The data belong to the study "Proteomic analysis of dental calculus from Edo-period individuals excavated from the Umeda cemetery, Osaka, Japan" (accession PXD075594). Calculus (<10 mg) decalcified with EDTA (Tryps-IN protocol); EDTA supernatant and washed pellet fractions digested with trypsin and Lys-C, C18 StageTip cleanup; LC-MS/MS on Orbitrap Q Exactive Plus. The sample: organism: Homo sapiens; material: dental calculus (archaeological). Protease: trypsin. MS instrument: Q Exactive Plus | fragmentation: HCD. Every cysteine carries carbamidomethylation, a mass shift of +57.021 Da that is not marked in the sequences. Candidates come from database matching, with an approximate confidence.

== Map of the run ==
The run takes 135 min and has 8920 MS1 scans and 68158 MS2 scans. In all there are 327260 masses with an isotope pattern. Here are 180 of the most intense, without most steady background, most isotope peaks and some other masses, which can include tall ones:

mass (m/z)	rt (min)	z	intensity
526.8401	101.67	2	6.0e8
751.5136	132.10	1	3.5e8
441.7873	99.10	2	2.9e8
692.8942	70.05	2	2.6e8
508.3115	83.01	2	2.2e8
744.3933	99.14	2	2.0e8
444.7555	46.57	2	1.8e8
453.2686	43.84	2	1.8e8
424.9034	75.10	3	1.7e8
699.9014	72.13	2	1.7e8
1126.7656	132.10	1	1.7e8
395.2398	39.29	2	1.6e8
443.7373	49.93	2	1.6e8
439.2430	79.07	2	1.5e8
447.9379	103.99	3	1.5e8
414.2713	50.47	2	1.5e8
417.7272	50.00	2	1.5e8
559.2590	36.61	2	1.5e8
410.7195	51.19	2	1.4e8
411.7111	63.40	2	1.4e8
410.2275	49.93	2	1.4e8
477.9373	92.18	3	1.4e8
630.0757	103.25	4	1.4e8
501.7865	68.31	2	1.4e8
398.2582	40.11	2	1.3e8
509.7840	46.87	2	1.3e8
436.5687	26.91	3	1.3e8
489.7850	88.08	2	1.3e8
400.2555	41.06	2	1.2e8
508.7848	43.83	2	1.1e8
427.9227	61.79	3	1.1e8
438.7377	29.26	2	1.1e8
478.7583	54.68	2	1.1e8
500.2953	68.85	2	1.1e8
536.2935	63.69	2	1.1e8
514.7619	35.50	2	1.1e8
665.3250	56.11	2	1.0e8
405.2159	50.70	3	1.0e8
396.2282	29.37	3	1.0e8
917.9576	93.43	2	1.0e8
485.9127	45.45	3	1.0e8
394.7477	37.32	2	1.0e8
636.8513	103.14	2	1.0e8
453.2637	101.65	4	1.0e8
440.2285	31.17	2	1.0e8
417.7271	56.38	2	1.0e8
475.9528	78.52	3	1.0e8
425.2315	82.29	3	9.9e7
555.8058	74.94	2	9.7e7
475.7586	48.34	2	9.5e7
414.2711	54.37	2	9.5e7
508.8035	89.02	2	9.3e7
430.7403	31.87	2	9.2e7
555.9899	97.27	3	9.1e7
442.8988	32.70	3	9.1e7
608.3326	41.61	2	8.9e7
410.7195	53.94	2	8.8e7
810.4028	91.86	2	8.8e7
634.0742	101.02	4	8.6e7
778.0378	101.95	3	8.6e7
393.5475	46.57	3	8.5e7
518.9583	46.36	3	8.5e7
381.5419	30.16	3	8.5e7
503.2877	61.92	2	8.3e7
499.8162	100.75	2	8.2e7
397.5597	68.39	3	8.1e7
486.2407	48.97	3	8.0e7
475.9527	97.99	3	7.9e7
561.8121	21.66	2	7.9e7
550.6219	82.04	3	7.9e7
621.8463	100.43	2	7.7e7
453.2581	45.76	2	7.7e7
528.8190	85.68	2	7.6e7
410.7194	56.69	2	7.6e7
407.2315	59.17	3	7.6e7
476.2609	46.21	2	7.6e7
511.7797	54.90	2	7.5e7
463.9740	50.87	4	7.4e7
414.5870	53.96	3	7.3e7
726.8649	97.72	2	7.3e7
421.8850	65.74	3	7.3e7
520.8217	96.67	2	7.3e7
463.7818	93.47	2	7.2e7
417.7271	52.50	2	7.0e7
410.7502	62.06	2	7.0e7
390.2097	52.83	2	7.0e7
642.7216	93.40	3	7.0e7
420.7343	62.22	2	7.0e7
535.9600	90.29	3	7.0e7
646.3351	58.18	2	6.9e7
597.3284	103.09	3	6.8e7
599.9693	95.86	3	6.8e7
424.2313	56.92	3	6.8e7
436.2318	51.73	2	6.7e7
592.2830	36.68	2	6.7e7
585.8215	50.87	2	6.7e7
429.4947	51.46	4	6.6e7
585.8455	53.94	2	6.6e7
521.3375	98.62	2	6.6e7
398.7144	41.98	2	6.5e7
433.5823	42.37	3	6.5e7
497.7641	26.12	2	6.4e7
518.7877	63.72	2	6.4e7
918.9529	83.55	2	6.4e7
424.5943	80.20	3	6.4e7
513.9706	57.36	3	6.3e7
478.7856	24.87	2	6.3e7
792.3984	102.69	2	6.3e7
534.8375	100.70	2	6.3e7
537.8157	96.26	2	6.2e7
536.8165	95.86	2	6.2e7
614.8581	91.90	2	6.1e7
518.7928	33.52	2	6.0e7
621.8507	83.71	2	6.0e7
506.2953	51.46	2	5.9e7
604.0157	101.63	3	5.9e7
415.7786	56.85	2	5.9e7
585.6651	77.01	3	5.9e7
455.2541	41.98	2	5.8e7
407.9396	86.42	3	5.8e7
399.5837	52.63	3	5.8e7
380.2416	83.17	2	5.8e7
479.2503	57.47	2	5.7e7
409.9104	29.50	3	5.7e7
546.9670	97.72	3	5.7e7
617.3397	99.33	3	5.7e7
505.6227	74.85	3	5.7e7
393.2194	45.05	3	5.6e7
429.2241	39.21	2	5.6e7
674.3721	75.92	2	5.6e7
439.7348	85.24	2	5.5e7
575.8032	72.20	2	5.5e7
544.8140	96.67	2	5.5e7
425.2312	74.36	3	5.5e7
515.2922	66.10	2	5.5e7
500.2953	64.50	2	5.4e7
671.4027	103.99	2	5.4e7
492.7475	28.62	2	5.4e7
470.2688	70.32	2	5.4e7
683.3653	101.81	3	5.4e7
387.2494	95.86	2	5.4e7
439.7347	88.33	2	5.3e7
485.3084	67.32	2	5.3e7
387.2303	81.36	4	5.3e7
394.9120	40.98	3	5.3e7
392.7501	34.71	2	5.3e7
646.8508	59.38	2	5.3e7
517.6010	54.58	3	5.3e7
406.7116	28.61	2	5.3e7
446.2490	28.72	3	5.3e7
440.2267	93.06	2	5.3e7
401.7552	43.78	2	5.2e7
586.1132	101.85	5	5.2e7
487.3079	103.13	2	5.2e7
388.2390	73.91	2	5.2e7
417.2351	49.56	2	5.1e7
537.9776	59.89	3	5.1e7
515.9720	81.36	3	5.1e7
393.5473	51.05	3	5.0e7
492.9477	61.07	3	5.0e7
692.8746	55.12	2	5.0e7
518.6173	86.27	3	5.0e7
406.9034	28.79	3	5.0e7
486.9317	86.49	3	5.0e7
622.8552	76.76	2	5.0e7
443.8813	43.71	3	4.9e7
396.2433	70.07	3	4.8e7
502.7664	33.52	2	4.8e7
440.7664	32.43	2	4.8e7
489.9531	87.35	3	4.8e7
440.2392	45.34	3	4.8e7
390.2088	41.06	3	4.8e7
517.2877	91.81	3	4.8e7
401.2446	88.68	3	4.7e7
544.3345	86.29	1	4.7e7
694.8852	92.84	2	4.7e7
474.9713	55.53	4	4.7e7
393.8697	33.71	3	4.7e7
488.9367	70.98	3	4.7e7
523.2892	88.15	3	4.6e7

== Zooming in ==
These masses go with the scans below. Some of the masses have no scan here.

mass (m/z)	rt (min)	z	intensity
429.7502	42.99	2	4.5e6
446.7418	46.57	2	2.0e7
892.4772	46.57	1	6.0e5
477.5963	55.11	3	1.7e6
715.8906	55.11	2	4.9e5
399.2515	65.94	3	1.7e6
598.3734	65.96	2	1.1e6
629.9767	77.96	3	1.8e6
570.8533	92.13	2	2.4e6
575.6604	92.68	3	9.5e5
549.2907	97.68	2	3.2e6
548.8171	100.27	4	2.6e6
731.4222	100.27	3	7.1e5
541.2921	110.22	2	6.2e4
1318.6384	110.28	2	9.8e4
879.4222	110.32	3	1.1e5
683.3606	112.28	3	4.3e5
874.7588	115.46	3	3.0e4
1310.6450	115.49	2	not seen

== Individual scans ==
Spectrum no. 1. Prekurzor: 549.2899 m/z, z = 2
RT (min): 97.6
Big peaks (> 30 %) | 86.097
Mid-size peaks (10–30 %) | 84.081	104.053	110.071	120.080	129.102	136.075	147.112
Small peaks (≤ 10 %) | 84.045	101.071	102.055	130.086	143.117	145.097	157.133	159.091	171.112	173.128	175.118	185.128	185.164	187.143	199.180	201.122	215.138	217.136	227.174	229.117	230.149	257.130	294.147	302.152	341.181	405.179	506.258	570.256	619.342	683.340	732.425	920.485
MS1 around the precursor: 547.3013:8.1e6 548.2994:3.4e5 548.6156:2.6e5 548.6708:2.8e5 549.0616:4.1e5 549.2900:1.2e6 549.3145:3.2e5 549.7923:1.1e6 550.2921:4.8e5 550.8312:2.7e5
Peptide call: LGMILFEM(+15.99)K (0.99)
Assigned peaks: imm L/I at 86.097 | y1-H2O at 129.102 | imm M at 104.053 | imm F at 120.080 | imm K-NH3 at 84.081 | y1 at 147.112 | y1-NH3 at 130.086 | b3 at 302.152 | y5 at 683.340 | b2 at 171.112 | y5-CH4SO at 619.342 | imm E-H2O at 84.045 | imm E at 102.055 | a2 at 143.117 | y2 at 294.147 | y4 at 570.256 | y4-CH4SO at 506.258 | int(IL-CO) at 199.180 | y6-CH4SO at 732.425 | y2-CH4SO at 230.149 | y8-CH4SO at 920.485 | y3-H2O at 405.179 | int(IL) at 227.174

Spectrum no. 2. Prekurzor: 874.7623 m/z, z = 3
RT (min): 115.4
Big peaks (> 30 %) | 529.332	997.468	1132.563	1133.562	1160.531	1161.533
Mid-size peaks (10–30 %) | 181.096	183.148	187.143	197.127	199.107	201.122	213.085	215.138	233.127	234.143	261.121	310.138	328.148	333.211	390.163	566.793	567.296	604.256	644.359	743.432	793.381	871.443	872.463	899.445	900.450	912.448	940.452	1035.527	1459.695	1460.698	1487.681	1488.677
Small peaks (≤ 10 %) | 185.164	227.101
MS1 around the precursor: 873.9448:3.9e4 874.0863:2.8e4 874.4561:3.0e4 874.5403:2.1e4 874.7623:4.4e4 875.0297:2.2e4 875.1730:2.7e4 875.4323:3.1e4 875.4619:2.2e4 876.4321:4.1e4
Peptide call: NFLRMMFGYPTEPYEVDPVVSK picked at isotope +3 (0.99)
Assigned peaks: b9 13C at 1161.533 | y5 at 529.332 | b9 at 1160.531 | b8 at 997.468 | int(PTE-H2O) at 310.138 | int(PYEVD) at 604.256 | y8 at 872.463 | b12 13C at 1488.677 | y6 at 644.359 | y2 at 234.143 | y9 at 1035.527 | y7 at 743.432 | int(EPY) at 390.163 | int(PTE) at 328.148 | y3 at 333.211 | y10^2 13C at 567.296 | b12 at 1487.681 | b7 at 940.452 | y10^2 at 566.793 | b6 at 793.381 | a7 at 912.448

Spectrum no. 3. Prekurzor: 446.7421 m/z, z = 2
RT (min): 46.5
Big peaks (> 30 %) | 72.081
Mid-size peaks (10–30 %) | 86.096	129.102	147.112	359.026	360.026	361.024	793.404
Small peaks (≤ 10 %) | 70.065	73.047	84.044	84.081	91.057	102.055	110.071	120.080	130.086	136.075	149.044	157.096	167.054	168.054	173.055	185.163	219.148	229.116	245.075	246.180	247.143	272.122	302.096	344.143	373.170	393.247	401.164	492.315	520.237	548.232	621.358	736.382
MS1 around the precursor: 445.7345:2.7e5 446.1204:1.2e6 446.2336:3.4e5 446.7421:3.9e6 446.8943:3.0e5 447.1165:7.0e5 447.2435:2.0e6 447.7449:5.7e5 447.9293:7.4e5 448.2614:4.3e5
Peptide call: VGDEVFVK (0.99)
Assigned peaks: imm V at 72.081 | a2 at 129.102 | y7 at 793.404 | y1 at 147.112 | imm K-NH3 at 84.081 | b2 at 157.096 | y3 at 393.247 | y2 at 246.180 | imm F at 120.080 | y1-NH3 at 130.086 | int(GDE) at 302.096 | b4 at 401.164 | int(DEV) at 344.143 | imm E at 102.055 | y5 at 621.358 | y4 at 492.315 | int(DE) at 245.075 | y6 at 736.382 | int(VF) at 247.143 | imm E-H2O at 84.044 | int(GD) at 173.055 | int(EV) at 229.116 | b3 at 272.122 | a4 at 373.170 | int(VF-CO) at 219.148

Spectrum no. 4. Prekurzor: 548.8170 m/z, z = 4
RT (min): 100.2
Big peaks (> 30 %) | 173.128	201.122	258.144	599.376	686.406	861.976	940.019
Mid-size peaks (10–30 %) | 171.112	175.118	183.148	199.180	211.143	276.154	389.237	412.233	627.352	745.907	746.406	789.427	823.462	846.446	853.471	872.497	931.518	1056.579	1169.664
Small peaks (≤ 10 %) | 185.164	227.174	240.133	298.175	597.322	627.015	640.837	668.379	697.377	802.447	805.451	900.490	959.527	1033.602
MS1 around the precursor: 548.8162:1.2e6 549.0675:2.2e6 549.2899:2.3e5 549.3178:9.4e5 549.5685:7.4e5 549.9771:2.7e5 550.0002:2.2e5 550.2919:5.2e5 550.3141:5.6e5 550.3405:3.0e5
Peptide call: ISLGVGVERTFPLHSPIIEK (0.90)
Assigned peaks: a2 at 173.128 | b2 at 201.122 | y17^2 at 940.019 | y15^2 at 861.976 | y2-H2O at 258.144 | y5 at 599.376 | y6 at 686.406 | y7 at 823.462 | y17^3 13C at 627.352 | int(II-CO) at 199.180 | y3 at 389.237 | int(LG) at 171.112 | int(PL) at 211.143 | y7^2 at 412.233 | int(PL-CO) at 183.148 | y2 at 276.154 | y9 at 1033.602 | y17^3 at 627.015 | int(SPI) at 298.175 | int(II) at 227.174 | y7-H2O at 805.451

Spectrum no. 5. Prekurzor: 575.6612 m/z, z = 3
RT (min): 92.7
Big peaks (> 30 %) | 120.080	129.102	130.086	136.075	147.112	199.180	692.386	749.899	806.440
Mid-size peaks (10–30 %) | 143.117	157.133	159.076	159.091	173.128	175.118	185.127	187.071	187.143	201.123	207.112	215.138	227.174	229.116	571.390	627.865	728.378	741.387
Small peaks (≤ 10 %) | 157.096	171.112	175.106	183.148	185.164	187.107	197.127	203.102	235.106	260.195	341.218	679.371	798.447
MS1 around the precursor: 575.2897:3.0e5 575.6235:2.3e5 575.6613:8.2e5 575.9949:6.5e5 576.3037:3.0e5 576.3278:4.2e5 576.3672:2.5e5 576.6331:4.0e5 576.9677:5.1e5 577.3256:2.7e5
Peptide call: ILDEGRAGENVGLLLR (0.90)
Assigned peaks: y14^2 at 749.899 | y13^2 at 692.386 | a2 at 199.180 | y15^2 at 806.440 | y12^2 at 627.865 | y1 at 175.118 | y14-NH3^2 at 741.387 | b2 at 227.174 | y5 at 571.390

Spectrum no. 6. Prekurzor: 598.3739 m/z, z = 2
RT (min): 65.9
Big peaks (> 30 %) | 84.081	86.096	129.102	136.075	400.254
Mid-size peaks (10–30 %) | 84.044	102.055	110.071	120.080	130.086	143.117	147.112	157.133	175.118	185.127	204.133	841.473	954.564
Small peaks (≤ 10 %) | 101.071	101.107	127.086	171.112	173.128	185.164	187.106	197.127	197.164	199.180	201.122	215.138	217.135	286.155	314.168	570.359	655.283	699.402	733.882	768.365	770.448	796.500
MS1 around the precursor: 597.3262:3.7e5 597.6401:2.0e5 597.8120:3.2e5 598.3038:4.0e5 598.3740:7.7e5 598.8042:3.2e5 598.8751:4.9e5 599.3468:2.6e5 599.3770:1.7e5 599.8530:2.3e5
Peptide call: KLLAAEGLPVGK (0.99)
Assigned peaks: imm L/I at 86.096 | y1-H2O at 129.102 | imm K-NH3 at 84.081 | y4 at 400.254 | y1 at 147.112 | y2 at 204.133 | y1-NH3 at 130.086 | y10 at 954.564 | imm E-H2O at 84.044 | imm E at 102.055 | y9 at 841.473 | a1 at 101.107 | b8 at 796.500 | y8 at 770.448 | y6 at 570.359 | y2-NH3 at 187.106 | y7 at 699.402

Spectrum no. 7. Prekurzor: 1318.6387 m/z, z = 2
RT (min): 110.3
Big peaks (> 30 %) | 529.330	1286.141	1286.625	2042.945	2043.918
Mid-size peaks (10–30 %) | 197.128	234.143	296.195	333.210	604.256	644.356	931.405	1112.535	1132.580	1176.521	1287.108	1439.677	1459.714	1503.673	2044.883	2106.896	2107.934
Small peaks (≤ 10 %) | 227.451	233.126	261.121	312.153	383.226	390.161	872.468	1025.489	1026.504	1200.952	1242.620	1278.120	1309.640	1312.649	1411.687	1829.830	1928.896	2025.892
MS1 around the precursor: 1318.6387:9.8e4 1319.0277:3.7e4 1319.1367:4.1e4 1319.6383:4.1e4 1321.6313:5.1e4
Peptide call: NFLRMM(+15.99)FGYPTEPYEVDPVVSK picked at isotope +1 (0.55); else NFLRM(+15.99)MFGYPTEPYEVDPVVSK picked at isotope +1 (0.35)
Same sequence; the site is what is uncertain.
Assigned peaks for the first candidate: y5 at 529.330 | y3 at 333.210 | b9 at 1176.521 | b12 at 1503.673 | y2 at 234.143 | y10 at 1132.580 | int(PYEVD) at 604.256 | y6 at 644.356 | y13 at 1459.714 | int(PVV) at 296.195 | b17 at 2106.896 | int(PVVS) at 383.226 | int(VDP) at 312.153 | y8 at 872.468 | int(EPY) at 390.161

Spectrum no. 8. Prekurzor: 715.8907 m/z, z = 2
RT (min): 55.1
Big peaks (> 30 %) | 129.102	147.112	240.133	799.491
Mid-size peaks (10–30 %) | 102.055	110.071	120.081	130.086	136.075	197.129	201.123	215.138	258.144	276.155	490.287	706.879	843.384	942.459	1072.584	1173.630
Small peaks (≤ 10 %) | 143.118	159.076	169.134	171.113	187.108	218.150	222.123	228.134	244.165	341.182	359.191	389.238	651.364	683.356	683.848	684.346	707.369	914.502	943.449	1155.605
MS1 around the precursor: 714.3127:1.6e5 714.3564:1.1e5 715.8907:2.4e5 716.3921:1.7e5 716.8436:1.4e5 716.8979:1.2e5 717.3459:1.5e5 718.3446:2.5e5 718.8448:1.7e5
Peptide call: EKTGTDPVLTLEK (0.99)
Assigned peaks: y1-H2O at 129.102 | b2-H2O at 240.133 | y7 at 799.491 | y1 at 147.112 | y11 at 1173.630 | b2 at 258.144 | y1-NH3 at 130.086 | y4 at 490.287 | int(LT) at 215.138 | y10 at 1072.584 | prec-H2O^2 at 706.879 | int(PV) at 197.129 | y2 at 276.155 | a1 at 102.055 | b3-H2O at 341.182 | int(PV-CO) at 169.134 | prec-NH3^2 at 707.369 | b3 at 359.191 | y3 at 389.238 | y12^2 at 651.364 | int(TG) at 159.076

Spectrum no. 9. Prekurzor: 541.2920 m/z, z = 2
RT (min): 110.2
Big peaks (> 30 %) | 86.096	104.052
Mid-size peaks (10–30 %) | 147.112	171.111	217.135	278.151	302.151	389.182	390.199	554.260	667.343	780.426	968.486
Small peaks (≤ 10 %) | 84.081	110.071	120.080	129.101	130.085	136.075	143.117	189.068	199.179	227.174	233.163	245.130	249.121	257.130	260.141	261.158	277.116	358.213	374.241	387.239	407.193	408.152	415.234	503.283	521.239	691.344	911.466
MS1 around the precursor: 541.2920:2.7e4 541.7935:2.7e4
Relative to scan 1, this peptide measures about 16.00 Da lighter. The peaks in common include that scan's b2, b3 and y1. Shifted by that mass: that scan's y2 to 278.151, y4 to 554.260, y5 to 667.343.
Peptide call: LGMILFEMK (0.99)
Assigned peaks: imm L/I at 86.096 | imm M at 104.052 | y5 at 667.343 | y2 at 278.151 | b3 at 302.151 | y4 at 554.260 | int(MI-CO) at 217.135 | b2 at 171.111 | y6 at 780.426 | y8 at 968.486 | y3-H2O at 389.182 | int(LFE) at 390.199 | y1 at 147.112 | y1-H2O at 129.101 | int(FE) at 277.116 | y3 at 407.193 | a2 at 143.117 | int(LF) at 261.158 | imm F at 120.080 | int(MI) at 245.130 | y7 at 911.466 | imm K-NH3 at 84.081 | y1-NH3 at 130.085 | int(LF-CO) at 233.163 | b4 at 415.234 | int(IL) at 227.174 | a4 at 387.239 | int(IL-CO) at 199.179 | int(GM) at 189.068 | int(ILFE) at 503.283 | y2-H2O at 260.141 | int(MIL) at 358.213 | int(LFEM) at 521.239 | int(ILF) at 374.241 | int(FE-CO) at 249.121

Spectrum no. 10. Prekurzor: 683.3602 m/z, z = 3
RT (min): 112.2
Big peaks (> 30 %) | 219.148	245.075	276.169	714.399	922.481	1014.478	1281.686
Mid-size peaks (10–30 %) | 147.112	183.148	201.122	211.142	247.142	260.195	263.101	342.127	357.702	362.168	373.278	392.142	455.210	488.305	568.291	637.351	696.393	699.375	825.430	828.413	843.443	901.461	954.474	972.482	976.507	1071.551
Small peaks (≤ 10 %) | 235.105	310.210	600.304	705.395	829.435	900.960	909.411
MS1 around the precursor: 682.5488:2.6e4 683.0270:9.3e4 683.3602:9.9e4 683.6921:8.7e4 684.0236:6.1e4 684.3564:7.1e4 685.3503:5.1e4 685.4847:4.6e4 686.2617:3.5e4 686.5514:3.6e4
Peptide call: no peptide assigned

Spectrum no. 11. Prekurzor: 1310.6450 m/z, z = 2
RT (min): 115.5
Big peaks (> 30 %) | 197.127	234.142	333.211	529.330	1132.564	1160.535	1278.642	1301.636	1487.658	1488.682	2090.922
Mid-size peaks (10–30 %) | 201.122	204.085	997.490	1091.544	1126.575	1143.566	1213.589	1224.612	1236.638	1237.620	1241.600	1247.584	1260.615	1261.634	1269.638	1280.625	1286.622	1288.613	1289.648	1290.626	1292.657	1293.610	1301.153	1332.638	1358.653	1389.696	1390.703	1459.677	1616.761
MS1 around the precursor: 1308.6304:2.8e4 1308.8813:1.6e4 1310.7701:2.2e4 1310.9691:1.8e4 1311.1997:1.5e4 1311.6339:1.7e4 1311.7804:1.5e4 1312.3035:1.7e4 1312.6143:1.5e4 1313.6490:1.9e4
Peptide call: NFLRMMFGYPTEPYEVDPVVSK picked at isotope +1 (0.90)
Assigned peaks: y5 at 529.330 | b17 at 2090.922 | b9 at 1160.535 | b12 at 1487.658 | y10 at 1132.564 | y3 at 333.211 | y2 at 234.142 | prec-NH3^2 at 1301.636 | y11 at 1261.634 | a12 at 1459.677 | b11 at 1358.653 | b8 at 997.490 | prec-H2O^2 at 1301.153

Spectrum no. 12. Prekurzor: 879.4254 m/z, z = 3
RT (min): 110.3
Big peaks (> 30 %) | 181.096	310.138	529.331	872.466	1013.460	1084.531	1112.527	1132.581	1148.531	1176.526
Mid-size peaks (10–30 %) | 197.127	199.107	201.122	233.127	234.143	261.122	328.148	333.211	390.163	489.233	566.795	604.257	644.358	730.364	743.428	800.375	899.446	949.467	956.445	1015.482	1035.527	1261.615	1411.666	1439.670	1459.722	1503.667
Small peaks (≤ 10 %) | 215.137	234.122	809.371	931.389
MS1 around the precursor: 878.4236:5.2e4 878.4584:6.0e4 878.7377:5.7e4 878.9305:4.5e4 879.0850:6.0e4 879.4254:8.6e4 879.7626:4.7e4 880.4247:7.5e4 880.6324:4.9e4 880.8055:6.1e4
Peptide call: NFLRM(+15.99)MFGYPTEPYEVDPVVSK picked at isotope +1 (0.50); else NFLRMM(+15.99)FGYPTEPYEVDPVVSK picked at isotope +1 (0.50)
Same sequence; the site is what is uncertain.
Assigned peaks for the first candidate: y10 at 1132.581 | y5 at 529.331 | b9 at 1176.526 | b9-CH4SO at 1112.527 | b8 at 1013.460 | int(PTE-H2O) at 310.138 | int(PT-H2O) at 181.096 | a9 at 1148.531 | y8 at 872.466 | int(PYEVD) at 604.257 | y9 at 1035.527 | y2 at 234.143 | y7 at 743.428 | y6 at 644.358 | b12-CH4SO at 1439.670 | int(YP-CO) at 233.127 | int(PTE) at 328.148 | int(PT) at 199.107 | int(EPY) at 390.163 | y10^2 at 566.795 | y13 at 1459.722 | int(YP) at 261.122 | b7 at 956.445 | b8-CH4SO at 949.467 | int(PV) at 197.127 | y3 at 333.211 | b12 at 1503.667 | y11 at 1261.615 | y13^2 at 730.364 | int(PYEV) at 489.233 | b6 at 809.371 | a2 at 234.122

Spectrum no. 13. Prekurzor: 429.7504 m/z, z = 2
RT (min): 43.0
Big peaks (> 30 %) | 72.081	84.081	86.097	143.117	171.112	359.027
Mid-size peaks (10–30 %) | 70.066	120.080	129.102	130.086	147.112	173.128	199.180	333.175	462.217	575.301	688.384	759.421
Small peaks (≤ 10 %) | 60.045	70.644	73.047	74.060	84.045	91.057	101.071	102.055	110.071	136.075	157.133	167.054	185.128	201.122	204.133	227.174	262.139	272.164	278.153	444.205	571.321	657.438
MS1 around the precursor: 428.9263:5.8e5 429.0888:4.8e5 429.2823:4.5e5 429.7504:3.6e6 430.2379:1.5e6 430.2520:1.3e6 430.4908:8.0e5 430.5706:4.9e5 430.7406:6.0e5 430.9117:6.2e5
Peptide call: VALIEADK (0.99)
Assigned peaks: imm V at 72.081 | imm L/I at 86.097 | a2 at 143.117 | b2 at 171.112 | imm K-NH3 at 84.081 | y1-H2O at 129.102 | y1 at 147.112 | y6 at 688.384 | y4 at 462.217 | y3 at 333.175 | y5 at 575.301 | y1-NH3 at 130.086 | int(LI-CO) at 199.180 | y7 at 759.421 | y2 at 262.139 | int(AL-CO) at 157.133 | int(LI) at 227.174 | y4-H2O at 444.205 | int(AL) at 185.128 | imm E-H2O at 84.045 | imm E at 102.055

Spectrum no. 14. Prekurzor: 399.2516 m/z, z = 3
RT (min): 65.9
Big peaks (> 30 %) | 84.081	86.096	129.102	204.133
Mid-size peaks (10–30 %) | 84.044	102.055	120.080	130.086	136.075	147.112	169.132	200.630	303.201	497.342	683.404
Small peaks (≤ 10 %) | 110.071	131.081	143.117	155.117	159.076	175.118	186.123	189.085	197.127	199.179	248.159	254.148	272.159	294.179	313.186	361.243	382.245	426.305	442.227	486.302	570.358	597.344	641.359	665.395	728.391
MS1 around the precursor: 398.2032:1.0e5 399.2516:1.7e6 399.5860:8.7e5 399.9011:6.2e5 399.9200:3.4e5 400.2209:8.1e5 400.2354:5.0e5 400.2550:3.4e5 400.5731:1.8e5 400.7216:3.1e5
Same neutral mass as scan 6, at another charge and at about the same time. Shared peaks include scan 6's y1, y2 and y6.
Peptide call: KLLAAEGLPVGK (0.99)
Assigned peaks: imm L/I at 86.096 | imm K-NH3 at 84.081 | y1-H2O at 129.102 | y2 at 204.133 | y1 at 147.112 | imm E at 102.055 | y4^2 at 200.630 | b3-H2O^2 at 169.132 | b7 at 683.404 | b5 at 497.342 | imm E-H2O at 84.044 | y3 at 303.201 | y1-NH3 at 130.086 | b4 at 426.305 | int(PV) at 197.127 | y6 at 570.358 | y2-H2O at 186.123 | int(PVG) at 254.148 | y4-H2O at 382.245 | b7-H2O at 665.395

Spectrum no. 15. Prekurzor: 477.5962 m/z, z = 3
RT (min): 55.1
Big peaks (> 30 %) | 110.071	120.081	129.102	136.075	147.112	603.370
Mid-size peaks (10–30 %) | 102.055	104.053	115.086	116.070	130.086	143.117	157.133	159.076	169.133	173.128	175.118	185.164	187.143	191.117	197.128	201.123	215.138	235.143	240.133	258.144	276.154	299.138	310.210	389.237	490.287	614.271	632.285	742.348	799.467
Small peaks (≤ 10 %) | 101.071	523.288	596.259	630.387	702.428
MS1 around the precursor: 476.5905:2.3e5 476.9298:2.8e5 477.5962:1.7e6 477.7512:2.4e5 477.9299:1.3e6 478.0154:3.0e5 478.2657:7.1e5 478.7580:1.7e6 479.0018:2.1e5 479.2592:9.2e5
The same neutral mass as scan 8, at another charge and at about the same time. The peaks in common include that scan's b2, y1, y2, y3 and y4.
Peptide call: EKTGTDPVLTLEK (0.99)
Assigned peaks: y1-H2O at 129.102 | y1 at 147.112 | y5 at 603.370 | y1-NH3 at 130.086 | b2 at 258.144 | y2 at 276.154 | y4 at 490.287 | b2-H2O at 240.133 | b6 at 632.285 | b6-H2O at 614.271 | a1 at 102.055 | y3 at 389.237 | int(PVL) at 310.210

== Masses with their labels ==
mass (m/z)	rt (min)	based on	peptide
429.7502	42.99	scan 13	VALIEADK
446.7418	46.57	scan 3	VGDEVFVK
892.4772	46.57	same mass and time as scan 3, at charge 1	VGDEVFVK
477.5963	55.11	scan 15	EKTGTDPVLTLEK
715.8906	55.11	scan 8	EKTGTDPVLTLEK
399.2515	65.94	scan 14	KLLAAEGLPVGK
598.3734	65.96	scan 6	KLLAAEGLPVGK
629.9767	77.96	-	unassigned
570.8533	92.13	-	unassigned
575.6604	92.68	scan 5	ILDEGRAGENVGLLLR
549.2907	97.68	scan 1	LGMILFEM(+15.99)K
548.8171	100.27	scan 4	ISLGVGVERTFPLHSPIIEK
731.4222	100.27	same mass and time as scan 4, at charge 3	ISLGVGVERTFPLHSPIIEK
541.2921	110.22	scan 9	LGMILFEMK
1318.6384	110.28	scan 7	NFLRMM(+15.99)FGYPTEPYEVDPVVSK picked at isotope +1 (site uncertain)
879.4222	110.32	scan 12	NFLRM(+15.99)MFGYPTEPYEVDPVVSK picked at isotope +1 (site uncertain)
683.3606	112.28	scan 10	unassigned
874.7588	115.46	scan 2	NFLRMMFGYPTEPYEVDPVVSK picked at isotope +3
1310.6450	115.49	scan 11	NFLRMMFGYPTEPYEVDPVVSK picked at isotope +1